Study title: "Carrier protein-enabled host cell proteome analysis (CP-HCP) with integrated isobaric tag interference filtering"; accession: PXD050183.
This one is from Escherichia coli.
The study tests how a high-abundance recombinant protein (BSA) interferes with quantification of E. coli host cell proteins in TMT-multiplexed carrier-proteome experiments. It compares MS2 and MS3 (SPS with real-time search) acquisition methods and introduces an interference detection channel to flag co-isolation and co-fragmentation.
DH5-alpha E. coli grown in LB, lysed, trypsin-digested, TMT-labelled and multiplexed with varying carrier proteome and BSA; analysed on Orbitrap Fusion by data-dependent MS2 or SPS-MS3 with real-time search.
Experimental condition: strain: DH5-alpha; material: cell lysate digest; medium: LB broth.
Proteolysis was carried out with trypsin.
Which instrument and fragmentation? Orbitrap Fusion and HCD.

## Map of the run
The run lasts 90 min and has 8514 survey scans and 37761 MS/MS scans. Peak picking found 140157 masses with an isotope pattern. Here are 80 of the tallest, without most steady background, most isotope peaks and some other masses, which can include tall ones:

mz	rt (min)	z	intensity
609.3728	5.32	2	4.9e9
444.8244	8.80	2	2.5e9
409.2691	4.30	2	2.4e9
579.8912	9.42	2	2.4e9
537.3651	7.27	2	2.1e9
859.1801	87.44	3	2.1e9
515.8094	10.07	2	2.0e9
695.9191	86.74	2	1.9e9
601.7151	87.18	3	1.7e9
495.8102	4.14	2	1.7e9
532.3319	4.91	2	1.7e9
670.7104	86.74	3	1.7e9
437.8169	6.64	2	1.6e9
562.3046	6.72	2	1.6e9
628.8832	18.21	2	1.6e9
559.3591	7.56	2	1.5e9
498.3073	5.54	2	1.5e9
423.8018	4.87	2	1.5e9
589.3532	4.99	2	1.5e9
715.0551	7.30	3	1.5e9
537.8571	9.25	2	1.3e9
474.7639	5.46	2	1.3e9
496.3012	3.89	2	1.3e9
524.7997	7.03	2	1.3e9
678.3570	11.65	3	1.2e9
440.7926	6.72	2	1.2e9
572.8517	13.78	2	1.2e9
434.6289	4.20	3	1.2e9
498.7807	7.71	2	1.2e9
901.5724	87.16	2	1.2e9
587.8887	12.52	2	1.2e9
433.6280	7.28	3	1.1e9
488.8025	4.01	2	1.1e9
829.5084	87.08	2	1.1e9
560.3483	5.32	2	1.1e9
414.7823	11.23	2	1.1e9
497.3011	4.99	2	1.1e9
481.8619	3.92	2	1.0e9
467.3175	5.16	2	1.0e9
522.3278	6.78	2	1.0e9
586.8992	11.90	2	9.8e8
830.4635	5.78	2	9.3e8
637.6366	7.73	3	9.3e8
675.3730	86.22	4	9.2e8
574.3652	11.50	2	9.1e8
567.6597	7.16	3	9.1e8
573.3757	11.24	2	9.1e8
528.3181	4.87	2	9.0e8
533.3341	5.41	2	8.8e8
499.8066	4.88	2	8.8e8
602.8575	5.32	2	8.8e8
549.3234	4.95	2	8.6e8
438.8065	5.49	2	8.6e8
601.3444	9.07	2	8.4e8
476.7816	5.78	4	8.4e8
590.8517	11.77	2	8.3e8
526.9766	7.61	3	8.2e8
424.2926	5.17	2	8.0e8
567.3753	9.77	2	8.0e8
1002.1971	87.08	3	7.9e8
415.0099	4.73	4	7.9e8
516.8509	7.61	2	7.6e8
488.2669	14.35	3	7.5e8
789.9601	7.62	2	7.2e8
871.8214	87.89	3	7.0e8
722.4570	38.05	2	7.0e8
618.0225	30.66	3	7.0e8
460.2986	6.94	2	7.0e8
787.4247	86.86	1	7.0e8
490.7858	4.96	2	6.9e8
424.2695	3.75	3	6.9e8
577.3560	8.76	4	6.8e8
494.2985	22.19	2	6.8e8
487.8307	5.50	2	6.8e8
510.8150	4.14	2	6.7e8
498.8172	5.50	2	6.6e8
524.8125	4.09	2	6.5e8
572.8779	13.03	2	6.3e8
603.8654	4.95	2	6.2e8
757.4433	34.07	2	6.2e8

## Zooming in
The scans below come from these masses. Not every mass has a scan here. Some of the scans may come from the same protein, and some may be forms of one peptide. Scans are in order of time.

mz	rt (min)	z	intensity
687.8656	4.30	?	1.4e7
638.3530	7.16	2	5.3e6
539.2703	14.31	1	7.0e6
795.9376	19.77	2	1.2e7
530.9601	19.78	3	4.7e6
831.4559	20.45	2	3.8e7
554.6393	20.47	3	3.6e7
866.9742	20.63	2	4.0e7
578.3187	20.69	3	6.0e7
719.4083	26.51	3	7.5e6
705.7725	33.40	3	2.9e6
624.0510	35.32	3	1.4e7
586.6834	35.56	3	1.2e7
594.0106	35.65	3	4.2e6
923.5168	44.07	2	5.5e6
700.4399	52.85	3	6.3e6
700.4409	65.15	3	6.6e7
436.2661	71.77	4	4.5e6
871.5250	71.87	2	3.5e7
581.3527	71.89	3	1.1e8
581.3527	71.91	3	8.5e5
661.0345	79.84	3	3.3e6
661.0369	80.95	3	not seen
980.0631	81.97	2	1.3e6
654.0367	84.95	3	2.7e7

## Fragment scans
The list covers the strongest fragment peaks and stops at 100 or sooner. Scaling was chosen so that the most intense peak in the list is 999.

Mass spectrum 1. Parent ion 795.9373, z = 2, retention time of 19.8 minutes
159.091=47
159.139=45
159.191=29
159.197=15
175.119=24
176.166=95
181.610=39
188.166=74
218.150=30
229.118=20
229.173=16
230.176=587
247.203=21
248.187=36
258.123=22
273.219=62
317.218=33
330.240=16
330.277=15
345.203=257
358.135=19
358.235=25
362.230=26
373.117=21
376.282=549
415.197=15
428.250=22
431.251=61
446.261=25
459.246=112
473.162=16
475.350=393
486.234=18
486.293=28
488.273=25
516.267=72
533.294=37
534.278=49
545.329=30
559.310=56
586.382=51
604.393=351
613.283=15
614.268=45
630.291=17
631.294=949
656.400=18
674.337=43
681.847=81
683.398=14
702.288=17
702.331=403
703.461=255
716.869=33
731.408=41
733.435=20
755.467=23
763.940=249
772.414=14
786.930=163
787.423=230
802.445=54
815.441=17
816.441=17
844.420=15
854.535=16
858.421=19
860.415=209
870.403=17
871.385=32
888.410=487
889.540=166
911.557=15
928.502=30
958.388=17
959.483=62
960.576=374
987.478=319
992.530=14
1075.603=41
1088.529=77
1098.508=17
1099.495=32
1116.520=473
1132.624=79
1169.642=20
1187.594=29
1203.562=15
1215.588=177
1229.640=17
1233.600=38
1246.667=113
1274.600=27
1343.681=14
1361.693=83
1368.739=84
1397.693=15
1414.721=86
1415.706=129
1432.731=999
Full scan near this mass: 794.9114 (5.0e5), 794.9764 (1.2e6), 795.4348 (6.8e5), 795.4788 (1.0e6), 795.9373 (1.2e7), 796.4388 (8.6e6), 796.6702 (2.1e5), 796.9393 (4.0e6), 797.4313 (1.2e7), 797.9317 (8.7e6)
Suggested sequence: (+229.16)-DNGDAWVEVK(+229.16) - very high, 99%
Ion assignments:
631.294  b4
376.282  y1
888.410  b6
1116.520  b8
702.331  b5
475.350  y2
960.576  y6
604.393  y3
987.478  b7
345.203  b1
703.461  y4
787.423  p-NH3^2
860.415  a6
1215.588  b9
889.540  y5
786.930  p-H2O^2
1246.667  y9
459.246  b2
1132.624  y8
1088.529  a8
516.267  b3
959.483  a7
431.251  a2
586.382  y3-H2O
159.091  immonium W
614.268  b4-NH3
674.337  a5
1075.603  y7
871.385  b6-NH3
1099.495  b8-NH3
1187.594  a9
488.273  a3
258.123  internal AW
229.118  internal VE
358.135  internal NGDA
486.234  internal AWVE
1098.508  b8-H2O
870.403  b6-H2O
1229.640  y9-NH3
415.197  internal WVE
613.283  b4-H2O

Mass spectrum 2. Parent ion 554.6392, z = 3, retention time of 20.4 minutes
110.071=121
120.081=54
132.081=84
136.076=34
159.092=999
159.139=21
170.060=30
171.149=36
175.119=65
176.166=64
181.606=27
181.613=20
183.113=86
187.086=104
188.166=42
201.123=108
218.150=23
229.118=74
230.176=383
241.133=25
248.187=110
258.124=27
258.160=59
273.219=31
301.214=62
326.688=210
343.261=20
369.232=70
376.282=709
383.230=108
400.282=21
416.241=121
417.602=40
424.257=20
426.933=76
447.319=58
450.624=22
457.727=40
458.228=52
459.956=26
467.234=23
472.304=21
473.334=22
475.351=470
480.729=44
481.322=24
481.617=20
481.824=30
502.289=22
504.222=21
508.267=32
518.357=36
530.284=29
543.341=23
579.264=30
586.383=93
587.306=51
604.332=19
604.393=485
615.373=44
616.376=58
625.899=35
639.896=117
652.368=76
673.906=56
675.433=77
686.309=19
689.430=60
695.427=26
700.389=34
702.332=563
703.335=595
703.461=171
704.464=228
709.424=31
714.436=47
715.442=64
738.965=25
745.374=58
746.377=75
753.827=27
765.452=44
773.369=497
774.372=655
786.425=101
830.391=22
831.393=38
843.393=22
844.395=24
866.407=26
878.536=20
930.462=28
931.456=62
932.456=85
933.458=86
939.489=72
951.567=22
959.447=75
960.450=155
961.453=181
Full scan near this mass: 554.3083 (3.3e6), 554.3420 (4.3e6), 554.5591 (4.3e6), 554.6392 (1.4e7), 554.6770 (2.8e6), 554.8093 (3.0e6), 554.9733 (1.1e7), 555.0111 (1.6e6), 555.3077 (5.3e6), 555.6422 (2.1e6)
Against scan 1, this peptide measures about 71.04 Da heavier. Recurring here: scan 1's y1, y2, y3 and y4. Shifted by that mass: that scan's b1 to 416.241 (b2 here), b2 to 530.284 (b3 here), b3 to 587.306 (b4 here), b4 to 702.332 (b5 here), b5 to 773.369 (b6 here).
Suggested sequence: (+229.16)-ADNGDAWVEVK(+229.16) - very high, 99%
Ion assignments:
159.092  immonium W
376.282  y1
702.332  b5
773.369  b6
604.393  y3
475.351  y2
703.461  y4
416.241  b2
586.383  y3-H2O
959.447  b7
301.214  b1
931.456  a7
745.374  a6
587.306  b4
273.219  a1
530.284  b3
502.289  a3

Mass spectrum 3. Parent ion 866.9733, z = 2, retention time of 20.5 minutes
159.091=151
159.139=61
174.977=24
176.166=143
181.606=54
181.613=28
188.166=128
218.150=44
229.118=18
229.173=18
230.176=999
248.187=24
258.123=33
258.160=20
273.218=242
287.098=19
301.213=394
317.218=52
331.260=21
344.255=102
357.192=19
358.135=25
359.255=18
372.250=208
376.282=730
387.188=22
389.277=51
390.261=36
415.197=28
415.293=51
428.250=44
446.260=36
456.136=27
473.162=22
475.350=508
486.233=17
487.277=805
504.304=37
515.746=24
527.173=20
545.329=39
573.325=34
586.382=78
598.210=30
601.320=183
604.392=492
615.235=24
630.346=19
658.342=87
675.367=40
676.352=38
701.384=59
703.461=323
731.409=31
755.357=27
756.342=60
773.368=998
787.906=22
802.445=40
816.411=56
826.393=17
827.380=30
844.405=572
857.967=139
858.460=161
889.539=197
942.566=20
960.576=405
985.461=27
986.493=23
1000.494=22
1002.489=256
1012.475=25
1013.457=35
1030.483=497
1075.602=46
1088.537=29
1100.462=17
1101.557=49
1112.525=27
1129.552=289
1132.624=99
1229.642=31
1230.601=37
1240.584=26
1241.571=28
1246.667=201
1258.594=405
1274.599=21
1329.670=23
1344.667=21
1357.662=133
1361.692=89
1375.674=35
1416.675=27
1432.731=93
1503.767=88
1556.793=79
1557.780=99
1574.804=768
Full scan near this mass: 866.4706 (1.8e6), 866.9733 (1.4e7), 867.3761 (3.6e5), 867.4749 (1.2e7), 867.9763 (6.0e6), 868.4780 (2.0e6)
Against scan 2, this peptide measures about 71.04 Da heavier. Recurring here: that scan's b1, y1, y2, y3 and y4. Shifted by that mass: scan 2's b2 to 487.277 (b3 here), b3 to 601.320 (b4 here), b4 to 658.342 (b5 here), b5 to 773.368 (b6 here), b6 to 844.405 (b7 here).
Suggested sequence: (+229.16)-AADNGDAWVEVK(+229.16) - very high, 99%
Ion assignments:
773.368  b6
487.277  b3
376.282  y1
844.405  b7
475.350  y2
1030.483  b8
604.392  y3
960.576  y6
1258.594  b10
301.213  b1
703.461  y4
1129.552  b9
1002.489  a8
273.218  a1
372.250  b2
1246.667  y9
889.539  y5
601.320  b4
858.460  p-NH3^2
159.091  immonium W
857.967  p-H2O^2
1357.662  b11
344.255  a2
1132.624  y8
1432.731  y11
1361.692  y10
658.342  b5
586.382  y3-H2O
756.342  b6-NH3
816.411  a7
1101.557  a9
1075.602  y7
1230.601  a10
1013.457  b8-NH3
573.325  a4
258.123  internal AW
1229.642  y9-NH3
827.380  b7-NH3
1241.571  b10-NH3
415.197  internal WVE
1112.525  b9-NH3
755.357  b6-H2O
1240.584  b10-H2O
1012.475  b8-H2O
358.135  internal ADNG
1329.670  a11
1344.667  y10-NH3
942.566  y6-H2O
287.098  internal DNG
630.346  a5
357.192  internal AWV
229.118  internal VE
359.255  y1-NH3
826.393  b7-H2O

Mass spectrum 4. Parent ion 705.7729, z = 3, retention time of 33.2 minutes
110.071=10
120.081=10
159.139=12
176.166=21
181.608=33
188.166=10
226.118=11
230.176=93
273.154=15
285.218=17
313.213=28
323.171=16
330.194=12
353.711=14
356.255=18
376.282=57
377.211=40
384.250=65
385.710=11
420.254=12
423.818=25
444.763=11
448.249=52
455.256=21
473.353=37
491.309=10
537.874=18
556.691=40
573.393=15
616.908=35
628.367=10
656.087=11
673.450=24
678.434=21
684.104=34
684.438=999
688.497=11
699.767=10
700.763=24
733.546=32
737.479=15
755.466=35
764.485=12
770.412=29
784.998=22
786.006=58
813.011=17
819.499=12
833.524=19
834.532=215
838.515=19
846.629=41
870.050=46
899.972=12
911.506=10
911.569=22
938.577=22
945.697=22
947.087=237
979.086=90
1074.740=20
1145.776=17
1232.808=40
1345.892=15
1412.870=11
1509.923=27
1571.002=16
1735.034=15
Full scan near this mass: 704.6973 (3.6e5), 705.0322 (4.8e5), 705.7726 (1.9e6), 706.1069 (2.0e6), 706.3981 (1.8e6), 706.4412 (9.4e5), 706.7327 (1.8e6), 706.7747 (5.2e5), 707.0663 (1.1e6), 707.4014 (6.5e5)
Suggested sequence: (+229.16)-M(+15.99)APPQISAEVLK(+229.16)K(+229.16) - very high, 99%
Ion assignments:
684.438  p-CH4SO^3
834.532  y11^2
384.250  b2-CH4SO
786.006  y10^2
376.282  y1
448.249  b2
870.050  y12^2
846.629  y3
1232.808  y7
377.211  b1
556.691  y11^3
473.353  y4^2
616.908  y7^2
733.546  y2
770.412  b5
423.818  y3^2
673.450  y8^2
945.697  y4
1074.740  y5
537.874  y5^2
1145.776  y6
1571.002  y10
573.393  y6^2
737.479  y9^2
1345.892  y8
819.499  b6-CH4SO
420.254  a2
699.767  p-H2O^3

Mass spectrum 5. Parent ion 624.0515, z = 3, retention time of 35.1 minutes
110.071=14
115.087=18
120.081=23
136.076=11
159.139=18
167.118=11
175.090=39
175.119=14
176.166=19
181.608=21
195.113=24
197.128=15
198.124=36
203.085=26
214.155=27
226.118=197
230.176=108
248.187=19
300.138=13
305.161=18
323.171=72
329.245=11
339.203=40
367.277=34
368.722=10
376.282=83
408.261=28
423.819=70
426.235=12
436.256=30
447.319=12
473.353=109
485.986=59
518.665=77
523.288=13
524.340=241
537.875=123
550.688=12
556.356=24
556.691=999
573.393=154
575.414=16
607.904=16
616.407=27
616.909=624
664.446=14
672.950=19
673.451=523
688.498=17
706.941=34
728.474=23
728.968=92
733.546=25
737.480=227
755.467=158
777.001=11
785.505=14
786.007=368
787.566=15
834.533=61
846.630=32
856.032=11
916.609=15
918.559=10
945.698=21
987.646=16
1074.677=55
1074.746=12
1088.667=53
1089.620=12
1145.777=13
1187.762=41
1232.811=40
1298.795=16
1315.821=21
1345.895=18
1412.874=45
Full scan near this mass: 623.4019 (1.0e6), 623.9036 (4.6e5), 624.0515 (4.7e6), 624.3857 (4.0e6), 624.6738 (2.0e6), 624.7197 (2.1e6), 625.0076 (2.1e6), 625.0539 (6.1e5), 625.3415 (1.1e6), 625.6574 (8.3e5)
Compared with scan 4, this peptide measures about 245.16 Da lighter. Shared peaks include that scan's y7, y7^2, y8, y8^2, y9^2, y10^2, y11^2 and y11^3. Shifted by that mass: scan 4's b2 to 203.085.
Suggested sequence: MAPPQISAEVLK(+229.16)K(+229.16) - very high, 99%
Ion assignments:
556.691  y11^3
616.909  y7^2
673.451  y8^2
786.007  y10^2
524.340  y10^3
737.480  y9^2
573.393  y6^2
537.875  y5^2
473.353  y4^2
728.968  y9-NH3^2
376.282  y1
423.819  y3^2
834.533  y11^2
1232.811  y7
175.090  a2
367.277  y2^2
846.630  y3
203.085  b2
733.546  y2
728.474  y9-H2O^2
945.698  y4
1345.895  y8
607.904  y7-H2O^2
664.446  y8-H2O^2
1145.777  y6
300.138  b3
1074.746  y5
777.001  y10-H2O^2

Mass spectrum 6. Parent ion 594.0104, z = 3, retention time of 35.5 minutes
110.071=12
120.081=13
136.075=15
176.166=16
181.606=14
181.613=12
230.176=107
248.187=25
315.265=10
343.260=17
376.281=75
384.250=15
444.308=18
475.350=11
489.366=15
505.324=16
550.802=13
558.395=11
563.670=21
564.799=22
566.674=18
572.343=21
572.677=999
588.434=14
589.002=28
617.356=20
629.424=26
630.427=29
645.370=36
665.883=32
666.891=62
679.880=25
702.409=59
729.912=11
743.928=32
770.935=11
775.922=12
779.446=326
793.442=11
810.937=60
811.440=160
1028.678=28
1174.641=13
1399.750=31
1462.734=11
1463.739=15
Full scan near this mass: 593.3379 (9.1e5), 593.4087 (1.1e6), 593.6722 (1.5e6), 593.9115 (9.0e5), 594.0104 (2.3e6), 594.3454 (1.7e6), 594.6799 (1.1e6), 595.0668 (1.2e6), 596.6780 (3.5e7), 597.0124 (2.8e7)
Suggested sequence: (+229.16)-M(+15.99)APPQISAEVLK(+229.16) plus a sodium ion in place of a proton (+21.982 Da), site not determined - low, 40%; else another sequence or form - low, 60%
Ion assignments:
572.677  p-CH4SO^3
376.281  y1
666.891  y10^2
702.409  y11^2
384.250  b2-CH4SO
489.366  y2
588.434  y3

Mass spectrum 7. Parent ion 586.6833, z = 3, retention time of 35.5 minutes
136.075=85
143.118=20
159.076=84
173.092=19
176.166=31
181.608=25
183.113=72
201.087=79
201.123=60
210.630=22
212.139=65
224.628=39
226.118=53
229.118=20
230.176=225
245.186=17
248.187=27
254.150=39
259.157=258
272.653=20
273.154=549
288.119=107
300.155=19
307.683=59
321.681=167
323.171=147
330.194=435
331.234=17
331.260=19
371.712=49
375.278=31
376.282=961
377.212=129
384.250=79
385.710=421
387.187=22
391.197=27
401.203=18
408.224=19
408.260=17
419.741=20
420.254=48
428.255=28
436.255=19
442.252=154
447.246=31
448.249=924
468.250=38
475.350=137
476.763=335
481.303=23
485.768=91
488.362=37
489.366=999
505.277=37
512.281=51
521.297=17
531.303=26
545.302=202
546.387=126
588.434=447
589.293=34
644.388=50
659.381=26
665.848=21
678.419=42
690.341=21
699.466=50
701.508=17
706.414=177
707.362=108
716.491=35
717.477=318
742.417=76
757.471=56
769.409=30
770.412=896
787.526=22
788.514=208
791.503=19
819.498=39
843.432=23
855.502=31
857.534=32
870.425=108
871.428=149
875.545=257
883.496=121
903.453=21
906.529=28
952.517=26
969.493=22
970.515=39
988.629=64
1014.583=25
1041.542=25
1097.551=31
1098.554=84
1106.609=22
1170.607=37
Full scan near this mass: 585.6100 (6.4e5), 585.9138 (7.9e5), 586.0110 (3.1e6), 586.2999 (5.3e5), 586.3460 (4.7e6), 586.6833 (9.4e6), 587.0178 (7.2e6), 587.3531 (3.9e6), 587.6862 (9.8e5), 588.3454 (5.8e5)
Compared with scan 4, this peptide measures about 357.27 Da lighter. Recurring here: that scan's b1, b2, b5 and y1. Moved by the same mass, divided by the ion's charge: that scan's y3 to 489.366 (y2 here), y3^2 to 245.186 (y2^2 here), y4 to 588.434 (y3 here), y5 to 717.477 (y4 here), y6 to 788.514 (y5 here).
Suggested sequence: (+229.16)-M(+15.99)APPQISAEVLK(+229.16) - very high, 99%
Ion assignments:
489.366  y2
376.282  y1
448.249  b2
770.412  b5
588.434  y3
717.477  y4
875.545  y6
788.514  y5
545.302  b3
706.414  b5-CH4SO
377.212  b1
883.496  b6
288.119  internal SAE
159.076  internal SA
201.087  internal AE
384.250  b2-CH4SO
742.417  a5
183.113  internal IS-H2O
988.629  y7
201.123  internal IS
226.118  internal PQ
699.466  y4-H2O
420.254  a2
819.498  b6-CH4SO
970.515  b7
1170.607  b9
857.534  y6-H2O
855.502  a6
906.529  b7-CH4SO
952.517  b7-H2O
481.303  b3-CH4SO
1106.609  b9-CH4SO
229.118  internal EV
173.092  internal AE-CO
300.155  internal AEV
245.186  y2^2

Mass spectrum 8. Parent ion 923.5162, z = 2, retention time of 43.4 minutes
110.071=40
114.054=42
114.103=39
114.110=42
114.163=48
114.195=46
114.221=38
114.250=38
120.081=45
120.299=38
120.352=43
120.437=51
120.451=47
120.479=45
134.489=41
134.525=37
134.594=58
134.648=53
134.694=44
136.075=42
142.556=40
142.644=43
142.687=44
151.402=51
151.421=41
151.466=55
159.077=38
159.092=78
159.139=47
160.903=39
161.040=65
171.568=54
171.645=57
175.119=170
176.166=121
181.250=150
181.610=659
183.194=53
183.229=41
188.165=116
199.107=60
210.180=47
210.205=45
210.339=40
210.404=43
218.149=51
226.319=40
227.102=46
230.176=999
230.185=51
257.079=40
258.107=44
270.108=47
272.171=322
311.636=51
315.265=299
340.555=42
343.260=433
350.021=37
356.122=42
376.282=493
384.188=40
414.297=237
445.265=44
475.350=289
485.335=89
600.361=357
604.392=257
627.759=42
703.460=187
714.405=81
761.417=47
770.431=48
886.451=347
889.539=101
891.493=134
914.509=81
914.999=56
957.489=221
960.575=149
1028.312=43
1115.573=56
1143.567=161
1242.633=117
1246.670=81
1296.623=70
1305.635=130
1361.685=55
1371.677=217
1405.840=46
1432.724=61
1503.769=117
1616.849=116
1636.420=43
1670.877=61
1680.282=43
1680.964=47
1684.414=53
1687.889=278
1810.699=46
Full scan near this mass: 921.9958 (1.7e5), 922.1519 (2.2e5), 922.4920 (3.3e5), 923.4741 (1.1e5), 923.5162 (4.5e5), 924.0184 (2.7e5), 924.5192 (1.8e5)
Against scan 3, the neutral mass is about 113.09 Da heavier. Shared peaks include scan 3's y2, y3, y4, y5, y6, y9, y10 and y11. Moved by the same mass: that scan's b1 to 414.297 (b2 here), b2 to 485.335 (b3 here), b3 to 600.361 (b4 here), b4 to 714.405 (b5 here), b6 to 886.451 (b7 here).
Suggested sequence: (+229.16)-IAADNGDAWVEVK(+229.16) - very high, 99%
Ion assignments:
376.282  y1
343.260  b1
600.361  b4
886.451  b7
315.265  a1
475.350  y2
604.392  y3
414.297  b2
957.489  b8
1371.677  b11
703.460  y4
1143.567  b9
960.575  y6
1242.633  b10
1503.769  y12
889.539  y5
485.335  b3
914.509  p-H2O^2
714.405  b5
1246.670  y9
159.092  immonium W
1432.724  y11
1115.573  y8-NH3
914.999  p-NH3^2
1361.685  y10

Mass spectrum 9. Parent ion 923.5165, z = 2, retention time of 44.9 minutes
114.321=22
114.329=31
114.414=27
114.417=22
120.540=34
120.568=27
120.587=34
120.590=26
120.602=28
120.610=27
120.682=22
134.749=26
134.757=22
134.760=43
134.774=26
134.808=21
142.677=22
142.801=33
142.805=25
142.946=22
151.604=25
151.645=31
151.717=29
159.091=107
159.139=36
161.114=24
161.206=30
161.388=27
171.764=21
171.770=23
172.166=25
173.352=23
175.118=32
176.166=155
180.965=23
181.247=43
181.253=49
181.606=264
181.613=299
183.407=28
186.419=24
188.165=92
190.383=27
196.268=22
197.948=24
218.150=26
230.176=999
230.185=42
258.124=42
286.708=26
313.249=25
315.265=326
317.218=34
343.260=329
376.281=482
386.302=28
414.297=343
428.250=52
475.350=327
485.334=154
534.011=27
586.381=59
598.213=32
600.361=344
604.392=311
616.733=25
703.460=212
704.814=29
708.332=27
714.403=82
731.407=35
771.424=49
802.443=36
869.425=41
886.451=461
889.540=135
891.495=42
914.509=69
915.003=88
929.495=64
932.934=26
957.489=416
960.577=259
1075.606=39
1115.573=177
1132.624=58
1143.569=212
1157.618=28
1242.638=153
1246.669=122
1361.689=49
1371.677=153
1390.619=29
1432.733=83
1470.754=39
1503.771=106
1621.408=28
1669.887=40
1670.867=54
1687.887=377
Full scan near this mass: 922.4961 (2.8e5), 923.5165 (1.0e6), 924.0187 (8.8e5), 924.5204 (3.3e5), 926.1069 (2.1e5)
The same precursor as scan 8, but 2 min later. Recurring here: that scan's y3, y4, y5, y6, y9, y10, y11 and y12.
Suggested sequence: (+229.16)-IAADNGDAWVEVK(+229.16) - very high, 99%
Ion assignments:
376.281  y1
886.451  b7
957.489  b8
600.361  b4
414.297  b2
343.260  b1
475.350  y2
315.265  a1
604.392  y3
960.577  y6
703.460  y4
1143.569  b9
1115.573  a9
485.334  b3
1242.638  b10
1371.677  b11
889.540  y5
1246.669  y9
159.091  immonium W
1503.771  y12
915.003  p-NH3^2
1432.733  y11
714.403  b5
914.509  p-H2O^2
929.495  a8
586.381  y3-H2O
1132.624  y8
1361.689  y10
771.424  b6
258.124  internal AW
869.425  b7-NH3
1075.606  y7
1470.754  b12
386.302  a2

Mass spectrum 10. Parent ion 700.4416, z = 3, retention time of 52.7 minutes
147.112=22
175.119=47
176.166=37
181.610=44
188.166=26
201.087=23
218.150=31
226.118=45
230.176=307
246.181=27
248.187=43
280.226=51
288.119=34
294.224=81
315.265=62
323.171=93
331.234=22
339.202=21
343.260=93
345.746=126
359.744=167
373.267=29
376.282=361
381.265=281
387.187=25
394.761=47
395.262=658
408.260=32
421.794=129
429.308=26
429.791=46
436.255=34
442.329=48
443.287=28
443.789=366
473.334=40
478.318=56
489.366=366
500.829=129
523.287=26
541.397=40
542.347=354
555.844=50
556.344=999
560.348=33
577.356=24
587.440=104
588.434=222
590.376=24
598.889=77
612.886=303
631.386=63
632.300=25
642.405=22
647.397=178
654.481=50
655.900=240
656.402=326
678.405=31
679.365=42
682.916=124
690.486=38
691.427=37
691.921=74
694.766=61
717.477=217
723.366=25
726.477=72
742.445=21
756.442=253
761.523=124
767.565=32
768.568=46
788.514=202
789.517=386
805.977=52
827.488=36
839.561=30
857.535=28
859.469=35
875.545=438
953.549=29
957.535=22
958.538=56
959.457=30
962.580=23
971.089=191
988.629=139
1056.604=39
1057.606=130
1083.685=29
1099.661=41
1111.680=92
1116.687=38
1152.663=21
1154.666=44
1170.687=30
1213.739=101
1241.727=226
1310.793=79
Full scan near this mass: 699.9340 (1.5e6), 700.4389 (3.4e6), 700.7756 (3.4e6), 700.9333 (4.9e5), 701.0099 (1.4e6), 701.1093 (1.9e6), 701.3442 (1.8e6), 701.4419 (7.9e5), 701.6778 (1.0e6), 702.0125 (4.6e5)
Relative to scan 7, this peptide measures about 341.27 Da heavier. Recurring here: scan 7's y1, y2, y3, y4, y5, y6 and y7. Moved by the same mass: that scan's b2 to 789.517 (b3 here), b5 to 1111.680 (b6 here).
Suggested sequence: (+229.16)-K(+229.16)MAPPQISAEVLK(+229.16) - very high, 99%
Ion assignments:
556.344  b6^2
395.262  b3^2
875.545  y6
789.517  b3
489.366  y2
443.789  b4^2
376.282  y1
656.402  b8^2
612.886  b7^2
756.442  b10^2
655.900  y10^2
588.434  y3
717.477  y4
788.514  y5
647.397  b8-H2O^2
359.744  b2^2
988.629  y7
761.523  a3
682.916  b9-H2O^2
587.440  b1
1213.739  y9
1111.680  b6
294.224  b1^2
1310.793  y10
691.921  b9^2
694.766  p-NH3^3
805.977  b11^2
394.761  y5^2
226.118  internal PQ
1099.661  y8-NH3
1116.687  y8
690.486  a2
691.427  y11^2
1083.685  a6
857.535  y6-H2O
201.087  internal AE

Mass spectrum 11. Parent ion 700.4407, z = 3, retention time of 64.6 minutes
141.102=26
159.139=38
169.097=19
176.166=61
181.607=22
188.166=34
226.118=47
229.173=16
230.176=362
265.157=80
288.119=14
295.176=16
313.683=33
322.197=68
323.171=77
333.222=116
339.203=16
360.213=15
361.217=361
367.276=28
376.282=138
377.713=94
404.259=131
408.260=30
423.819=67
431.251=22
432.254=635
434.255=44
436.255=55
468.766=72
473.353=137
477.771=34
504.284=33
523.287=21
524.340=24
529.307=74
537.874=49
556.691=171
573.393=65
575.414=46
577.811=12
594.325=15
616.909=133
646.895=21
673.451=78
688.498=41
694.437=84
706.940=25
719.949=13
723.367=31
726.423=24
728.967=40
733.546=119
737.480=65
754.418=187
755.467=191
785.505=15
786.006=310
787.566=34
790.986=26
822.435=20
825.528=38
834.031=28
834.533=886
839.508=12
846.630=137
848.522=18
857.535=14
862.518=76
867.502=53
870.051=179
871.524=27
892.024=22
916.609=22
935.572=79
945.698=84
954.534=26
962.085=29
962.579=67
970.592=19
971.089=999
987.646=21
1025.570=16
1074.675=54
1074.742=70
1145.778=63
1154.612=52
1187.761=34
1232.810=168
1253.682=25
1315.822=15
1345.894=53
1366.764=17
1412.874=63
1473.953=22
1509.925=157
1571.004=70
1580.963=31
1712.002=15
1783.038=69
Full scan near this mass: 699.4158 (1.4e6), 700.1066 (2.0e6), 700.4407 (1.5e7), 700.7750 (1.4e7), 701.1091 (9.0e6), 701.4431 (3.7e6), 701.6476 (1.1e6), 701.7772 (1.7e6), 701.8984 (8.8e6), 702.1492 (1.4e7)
Against scan 5, the neutral mass is about 229.17 Da heavier. Recurring here: that scan's y7^2, y8, y8^2, y9^2, y10^2, y10^3, y11^2 and y11^3. Shifted by that mass: that scan's b2 to 432.254, b3 to 529.307.
Suggested sequence: (+229.16)-MAPPQISAEVLK(+229.16)K(+229.16) - very high, 99%
Ion assignments:
834.533  y11^2
432.254  b2
361.217  b1
786.006  y10^2
754.418  b5
870.051  y12^2
556.691  y11^3
1232.810  y7
376.282  y1
473.353  y4^2
846.630  y3
616.909  y7^2
404.259  a2
733.546  y2
333.222  a1
945.698  y4
694.437  p-H2O^3
673.451  y8^2
862.518  b12^2
529.307  b3
1571.004  y10
1074.742  y5
423.819  y3^2
573.393  y6^2
737.480  y9^2
1145.778  y6
867.502  b6
1345.894  y8
1154.612  b9
537.874  y5^2
728.967  y9-NH3^2
825.528  y11-H2O^2
367.276  y2^2
954.534  b7
141.102  internal AP-CO
1253.682  b10
524.340  y10^3
726.423  a5
1473.953  y9
169.097  internal AP
1366.764  b11
1025.570  b8
839.508  a6

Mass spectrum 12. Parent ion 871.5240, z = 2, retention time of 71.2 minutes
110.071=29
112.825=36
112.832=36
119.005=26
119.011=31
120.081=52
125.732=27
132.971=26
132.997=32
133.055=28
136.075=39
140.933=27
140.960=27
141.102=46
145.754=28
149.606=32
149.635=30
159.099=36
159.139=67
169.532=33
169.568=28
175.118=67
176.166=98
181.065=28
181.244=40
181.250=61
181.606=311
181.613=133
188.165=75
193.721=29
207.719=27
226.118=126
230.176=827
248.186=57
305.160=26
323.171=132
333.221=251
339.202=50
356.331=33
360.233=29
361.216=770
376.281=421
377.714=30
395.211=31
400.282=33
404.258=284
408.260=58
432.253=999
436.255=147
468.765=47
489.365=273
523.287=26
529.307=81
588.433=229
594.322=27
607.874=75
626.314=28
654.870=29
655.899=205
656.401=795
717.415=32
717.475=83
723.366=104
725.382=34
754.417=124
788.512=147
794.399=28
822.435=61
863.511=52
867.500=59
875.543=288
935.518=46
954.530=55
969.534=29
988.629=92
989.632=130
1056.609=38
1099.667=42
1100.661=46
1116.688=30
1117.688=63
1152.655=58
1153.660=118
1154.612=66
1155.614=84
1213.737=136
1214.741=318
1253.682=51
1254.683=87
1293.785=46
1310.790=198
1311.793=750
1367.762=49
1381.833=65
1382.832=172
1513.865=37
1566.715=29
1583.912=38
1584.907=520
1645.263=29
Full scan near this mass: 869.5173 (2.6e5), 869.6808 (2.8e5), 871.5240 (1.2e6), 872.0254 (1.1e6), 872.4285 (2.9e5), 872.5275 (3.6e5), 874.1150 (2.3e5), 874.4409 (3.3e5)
Compared with scan 7, the neutral mass is about 15.99 Da lighter. The peaks in common include that scan's y1, y2, y3, y4, y5, y6 and y7. Moved by the same mass: that scan's b1 to 361.216, b2 to 432.253, b3 to 529.307, b5 to 754.417, b6 to 867.500.
Suggested sequence: (+229.16)-MAPPQISAEVLK(+229.16) - very high, 99%
Ion assignments:
432.253  b2
361.216  b1
376.281  y1
875.543  y6
404.258  a2
489.365  y2
333.221  a1
588.433  y3
655.899  y10^2
1310.790  y10
788.512  y5
436.255  internal PPQI
1213.737  y9
323.171  internal PPQ
226.118  internal PQ
754.417  b5
988.629  y7
1155.614  b9 M+1
717.475  y4
529.307  b3
1154.612  b9
1381.833  y11
867.500  b6
954.530  b7
1253.682  b10
339.202  internal PQI
1100.661  y8-NH3 M+1
1293.785  y10-NH3
1099.667  y8-NH3
1116.688  y8
626.314  internal PQISAE
523.287  internal PPQIS

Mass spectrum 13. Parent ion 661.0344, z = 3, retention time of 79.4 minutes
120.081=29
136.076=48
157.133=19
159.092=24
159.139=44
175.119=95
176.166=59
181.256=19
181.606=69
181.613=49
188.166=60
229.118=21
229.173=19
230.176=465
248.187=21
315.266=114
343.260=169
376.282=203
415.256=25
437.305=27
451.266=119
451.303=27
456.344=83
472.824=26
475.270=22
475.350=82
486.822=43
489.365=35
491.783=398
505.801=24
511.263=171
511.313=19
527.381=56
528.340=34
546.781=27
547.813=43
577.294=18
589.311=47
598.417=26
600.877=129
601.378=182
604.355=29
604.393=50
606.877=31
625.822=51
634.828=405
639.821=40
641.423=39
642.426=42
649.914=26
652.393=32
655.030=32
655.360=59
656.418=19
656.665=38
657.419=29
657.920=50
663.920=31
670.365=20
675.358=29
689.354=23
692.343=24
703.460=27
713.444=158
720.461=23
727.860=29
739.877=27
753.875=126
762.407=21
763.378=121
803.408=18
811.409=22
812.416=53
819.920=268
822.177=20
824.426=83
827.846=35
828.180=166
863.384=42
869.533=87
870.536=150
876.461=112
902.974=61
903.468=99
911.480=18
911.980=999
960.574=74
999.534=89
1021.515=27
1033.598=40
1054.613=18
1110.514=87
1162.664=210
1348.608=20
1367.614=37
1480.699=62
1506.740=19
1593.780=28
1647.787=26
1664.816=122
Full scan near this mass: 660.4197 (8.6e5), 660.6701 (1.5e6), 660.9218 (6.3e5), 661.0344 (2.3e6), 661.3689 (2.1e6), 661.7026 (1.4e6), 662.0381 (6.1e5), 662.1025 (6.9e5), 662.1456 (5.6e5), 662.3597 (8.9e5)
Relative to scan 9, the neutral mass is about 135.06 Da heavier. Shared peaks include that scan's b1, y1, y2, y3, y4 and y6. Moved by the same mass: that scan's b7 to 1021.515 (b8 here), b11 to 1506.740 (b12 here).
Suggested sequence: (+229.16)-IIAADNGDAWVEVK(+229.16) + a sodium ion in place of a proton (+21.982 Da) (site open) - high, 90%
Ion assignments:
634.828  y9^2
819.920  y13^2
376.282  y1
343.260  b1
713.444  b5
763.378  y12^2
315.266  a1
456.344  b2
475.350  y2
960.574  y6
655.360  p-NH3^3
527.381  b3
625.822  y9-H2O^2
604.393  y3
655.030  p-H2O^3
727.860  y11^2
1021.515  b8
703.460  y4
598.417  b4
159.092  immonium W
692.343  y10^2
811.409  y13-NH3^2
1506.740  b12

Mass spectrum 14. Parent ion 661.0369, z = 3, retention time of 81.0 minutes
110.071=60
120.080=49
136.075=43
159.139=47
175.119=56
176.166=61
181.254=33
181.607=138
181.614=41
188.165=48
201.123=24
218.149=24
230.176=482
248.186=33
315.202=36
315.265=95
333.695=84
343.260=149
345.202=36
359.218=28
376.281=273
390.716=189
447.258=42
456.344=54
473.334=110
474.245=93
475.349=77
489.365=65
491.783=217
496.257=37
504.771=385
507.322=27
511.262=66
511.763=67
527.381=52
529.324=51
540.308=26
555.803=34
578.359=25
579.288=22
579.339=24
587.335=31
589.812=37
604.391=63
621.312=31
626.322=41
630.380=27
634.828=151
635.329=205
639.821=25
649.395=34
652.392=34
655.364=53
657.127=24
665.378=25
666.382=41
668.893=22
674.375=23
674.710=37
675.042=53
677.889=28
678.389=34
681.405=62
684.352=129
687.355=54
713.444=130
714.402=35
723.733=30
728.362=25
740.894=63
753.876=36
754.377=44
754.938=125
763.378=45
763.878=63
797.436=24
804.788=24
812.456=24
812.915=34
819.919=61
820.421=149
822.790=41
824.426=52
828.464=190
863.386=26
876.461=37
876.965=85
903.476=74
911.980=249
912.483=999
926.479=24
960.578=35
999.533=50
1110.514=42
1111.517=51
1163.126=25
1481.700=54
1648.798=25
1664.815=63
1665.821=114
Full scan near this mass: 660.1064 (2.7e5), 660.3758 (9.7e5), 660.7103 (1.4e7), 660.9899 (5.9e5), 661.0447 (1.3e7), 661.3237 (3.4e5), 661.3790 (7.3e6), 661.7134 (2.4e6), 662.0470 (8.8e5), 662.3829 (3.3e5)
Same precursor as scan 13, but 2 min later. The peaks in common include that scan's b5, y1, y2, y3, y6, y9^2, y12^2 and y13^2.
Suggested sequence: (+229.16)-IIAADNGDAWVEVK(+229.16) with a sodium ion in place of a proton (+21.982 Da) (unlocalised) - high, 90%
Ion assignments:
376.281  y1
635.329  y9^2 M+1
634.828  y9^2
343.260  b1
713.444  b5
315.265  a1
475.349  y2
604.391  y3
763.878  y12^2 M+1
819.919  y13^2
456.344  b2
655.364  p-NH3^3
527.381  b3
763.378  y12^2
754.377  y12-H2O^2
626.322  y9-NH3^2
960.578  y6

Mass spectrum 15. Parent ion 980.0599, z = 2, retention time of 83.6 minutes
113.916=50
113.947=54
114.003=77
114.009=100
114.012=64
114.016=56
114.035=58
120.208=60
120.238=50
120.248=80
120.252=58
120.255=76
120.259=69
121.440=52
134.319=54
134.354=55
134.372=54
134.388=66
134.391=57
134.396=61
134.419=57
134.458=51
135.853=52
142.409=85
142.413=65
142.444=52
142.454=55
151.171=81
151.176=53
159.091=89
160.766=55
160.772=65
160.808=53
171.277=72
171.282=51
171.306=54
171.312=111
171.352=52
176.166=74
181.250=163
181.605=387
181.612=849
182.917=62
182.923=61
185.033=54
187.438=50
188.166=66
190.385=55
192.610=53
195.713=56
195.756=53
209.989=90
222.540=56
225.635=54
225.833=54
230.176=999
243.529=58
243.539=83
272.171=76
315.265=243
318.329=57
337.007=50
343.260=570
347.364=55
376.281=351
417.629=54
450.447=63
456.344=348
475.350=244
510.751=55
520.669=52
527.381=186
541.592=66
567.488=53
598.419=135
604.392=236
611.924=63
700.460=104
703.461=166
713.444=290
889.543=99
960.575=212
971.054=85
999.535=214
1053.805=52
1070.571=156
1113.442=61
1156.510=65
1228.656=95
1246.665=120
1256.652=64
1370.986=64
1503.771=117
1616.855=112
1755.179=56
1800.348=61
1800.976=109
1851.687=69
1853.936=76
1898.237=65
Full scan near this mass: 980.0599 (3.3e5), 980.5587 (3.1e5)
Compared with scan 13, this peptide measures about 21.98 Da lighter. Shared peaks include that scan's b3, b4, b5, y1, y2, y3, y4 and y6. Moved by the same mass: scan 13's b8 to 999.535.
Suggested sequence: (+229.16)-IIAADNGDAWVEVK(+229.16) - very high, 99%
Ion assignments:
343.260  b1
376.281  y1
456.344  b2
713.444  b5
475.350  y2
315.265  a1
604.392  y3
999.535  b8
960.575  y6
527.381  b3
703.461  y4
1070.571  b9
598.419  b4
1246.665  y9
1503.771  y12
1616.855  y13
889.543  y5
1228.656  y9-H2O
159.091  immonium W
971.054  p-H2O^2
1256.652  b10

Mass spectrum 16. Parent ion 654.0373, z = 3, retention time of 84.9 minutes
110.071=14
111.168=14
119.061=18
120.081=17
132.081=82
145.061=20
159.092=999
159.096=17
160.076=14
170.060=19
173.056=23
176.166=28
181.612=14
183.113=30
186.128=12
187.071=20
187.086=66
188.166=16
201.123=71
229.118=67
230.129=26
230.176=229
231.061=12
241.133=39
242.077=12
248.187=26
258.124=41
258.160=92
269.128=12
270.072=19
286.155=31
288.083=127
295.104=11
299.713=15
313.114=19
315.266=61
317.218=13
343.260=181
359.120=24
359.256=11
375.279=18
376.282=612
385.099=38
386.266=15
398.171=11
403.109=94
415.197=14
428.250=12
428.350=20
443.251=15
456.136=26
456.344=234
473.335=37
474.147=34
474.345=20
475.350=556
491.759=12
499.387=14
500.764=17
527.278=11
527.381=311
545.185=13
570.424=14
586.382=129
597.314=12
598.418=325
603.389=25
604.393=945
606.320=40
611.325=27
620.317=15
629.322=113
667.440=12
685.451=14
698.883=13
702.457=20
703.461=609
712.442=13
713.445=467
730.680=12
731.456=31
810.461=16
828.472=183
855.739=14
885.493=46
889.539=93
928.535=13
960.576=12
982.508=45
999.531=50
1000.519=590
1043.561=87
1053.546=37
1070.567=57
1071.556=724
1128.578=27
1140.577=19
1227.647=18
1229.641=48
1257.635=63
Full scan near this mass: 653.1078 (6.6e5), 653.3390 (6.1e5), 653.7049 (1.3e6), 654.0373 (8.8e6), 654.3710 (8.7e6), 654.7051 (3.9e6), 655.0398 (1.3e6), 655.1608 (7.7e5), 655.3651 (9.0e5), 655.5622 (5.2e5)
Against scan 15, the neutral mass is about 0.98 Da heavier. Recurring here: scan 15's b4, b5, y1, y2, y3, y4, y5 and y6. Moved by the same mass: that scan's b8 to 1000.519, b9 to 1071.556, b10 to 1257.635.
Suggested sequence: (+229.16)-IIAADN(+0.98)GDAWVEVK(+229.16) - very high, 99%
Ion assignments:
159.092  immonium W
604.393  y3
1071.556  b9
376.282  y1
703.461  y4
1000.519  b8
475.350  y2
713.445  b5
598.418  b4
527.381  b3
456.344  b2
828.472  b6
343.260  b1
586.382  y3-H2O
288.083  internal DN(+0.98)G
403.109  internal DN(+0.98)GD
889.539  y5
258.160  internal WV-CO
1043.561  a9
201.123  internal VE-CO
229.118  internal VE
1257.635  b10
315.266  a1
1229.641  y9-H2O
885.493  b7
982.508  b8-H2O
258.124  internal AW
1053.546  b9-H2O
286.155  internal WV
230.129  internal AW-CO
359.120  internal ADN(+0.98)G
173.056  internal N(+0.98)G
145.061  internal N(+0.98)G-CO
428.350  a2
187.071  internal AD
810.461  b6-H2O
570.424  a4
685.451  y4-H2O
415.197  internal WVE
499.387  a3
960.576  y6
231.061  internal DN(+0.98)
359.256  y1-NH3

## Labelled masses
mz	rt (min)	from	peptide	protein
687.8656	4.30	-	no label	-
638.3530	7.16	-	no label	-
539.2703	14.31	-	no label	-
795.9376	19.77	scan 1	(+229.16)-DNGDAWVEVK(+229.16)	dnaK
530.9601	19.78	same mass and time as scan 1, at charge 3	(+229.16)-DNGDAWVEVK(+229.16)	dnaK
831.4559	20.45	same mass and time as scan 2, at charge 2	(+229.16)-ADNGDAWVEVK(+229.16)	dnaK
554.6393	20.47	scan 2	(+229.16)-ADNGDAWVEVK(+229.16)	dnaK
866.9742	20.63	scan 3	(+229.16)-AADNGDAWVEVK(+229.16)	dnaK
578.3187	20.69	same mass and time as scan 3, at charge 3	(+229.16)-AADNGDAWVEVK(+229.16)	dnaK
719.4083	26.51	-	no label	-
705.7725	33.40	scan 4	(+229.16)-M(+15.99)APPQISAEVLK(+229.16)K(+229.16)	dnaK
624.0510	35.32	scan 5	MAPPQISAEVLK(+229.16)K(+229.16)	dnaK
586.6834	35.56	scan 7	(+229.16)-M(+15.99)APPQISAEVLK(+229.16)	dnaK
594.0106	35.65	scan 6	(+229.16)-M(+15.99)APPQISAEVLK(+229.16) with a sodium ion in place of a proton (+21.982 Da) (unlocalised) (only a guess)	dnaK, if the peptide is right
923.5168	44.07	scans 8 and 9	(+229.16)-IAADNGDAWVEVK(+229.16)	dnaK
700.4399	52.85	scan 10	(+229.16)-K(+229.16)MAPPQISAEVLK(+229.16)	dnaK
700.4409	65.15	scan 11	(+229.16)-MAPPQISAEVLK(+229.16)K(+229.16)	dnaK
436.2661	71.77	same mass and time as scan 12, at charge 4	(+229.16)-MAPPQISAEVLK(+229.16)	dnaK
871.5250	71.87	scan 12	(+229.16)-MAPPQISAEVLK(+229.16)	dnaK
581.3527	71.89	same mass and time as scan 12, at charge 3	(+229.16)-MAPPQISAEVLK(+229.16)	dnaK
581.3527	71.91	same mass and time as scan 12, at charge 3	(+229.16)-MAPPQISAEVLK(+229.16)	dnaK
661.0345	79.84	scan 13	(+229.16)-IIAADNGDAWVEVK(+229.16) plus a sodium ion in place of a proton (+21.982 Da), site not determined	dnaK
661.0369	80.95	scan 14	(+229.16)-IIAADNGDAWVEVK(+229.16) with a sodium ion in place of a proton (+21.982 Da); the site is not settled	dnaK
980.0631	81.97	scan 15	(+229.16)-IIAADNGDAWVEVK(+229.16)	dnaK
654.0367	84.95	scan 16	(+229.16)-IIAADN(+0.98)GDAWVEVK(+229.16)	dnaK

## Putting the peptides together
- Scans 1, 2, 3, 4, 5, 7, 8, 9, 10, 11, 12, 13, 14, 15 and 16: 8 peptides of Chaperone protein DnaK (dnaK, P0A6Z0). These scans cover residues 93-106 and 109-122 of its 638 residues. Scan 6 may belong here too.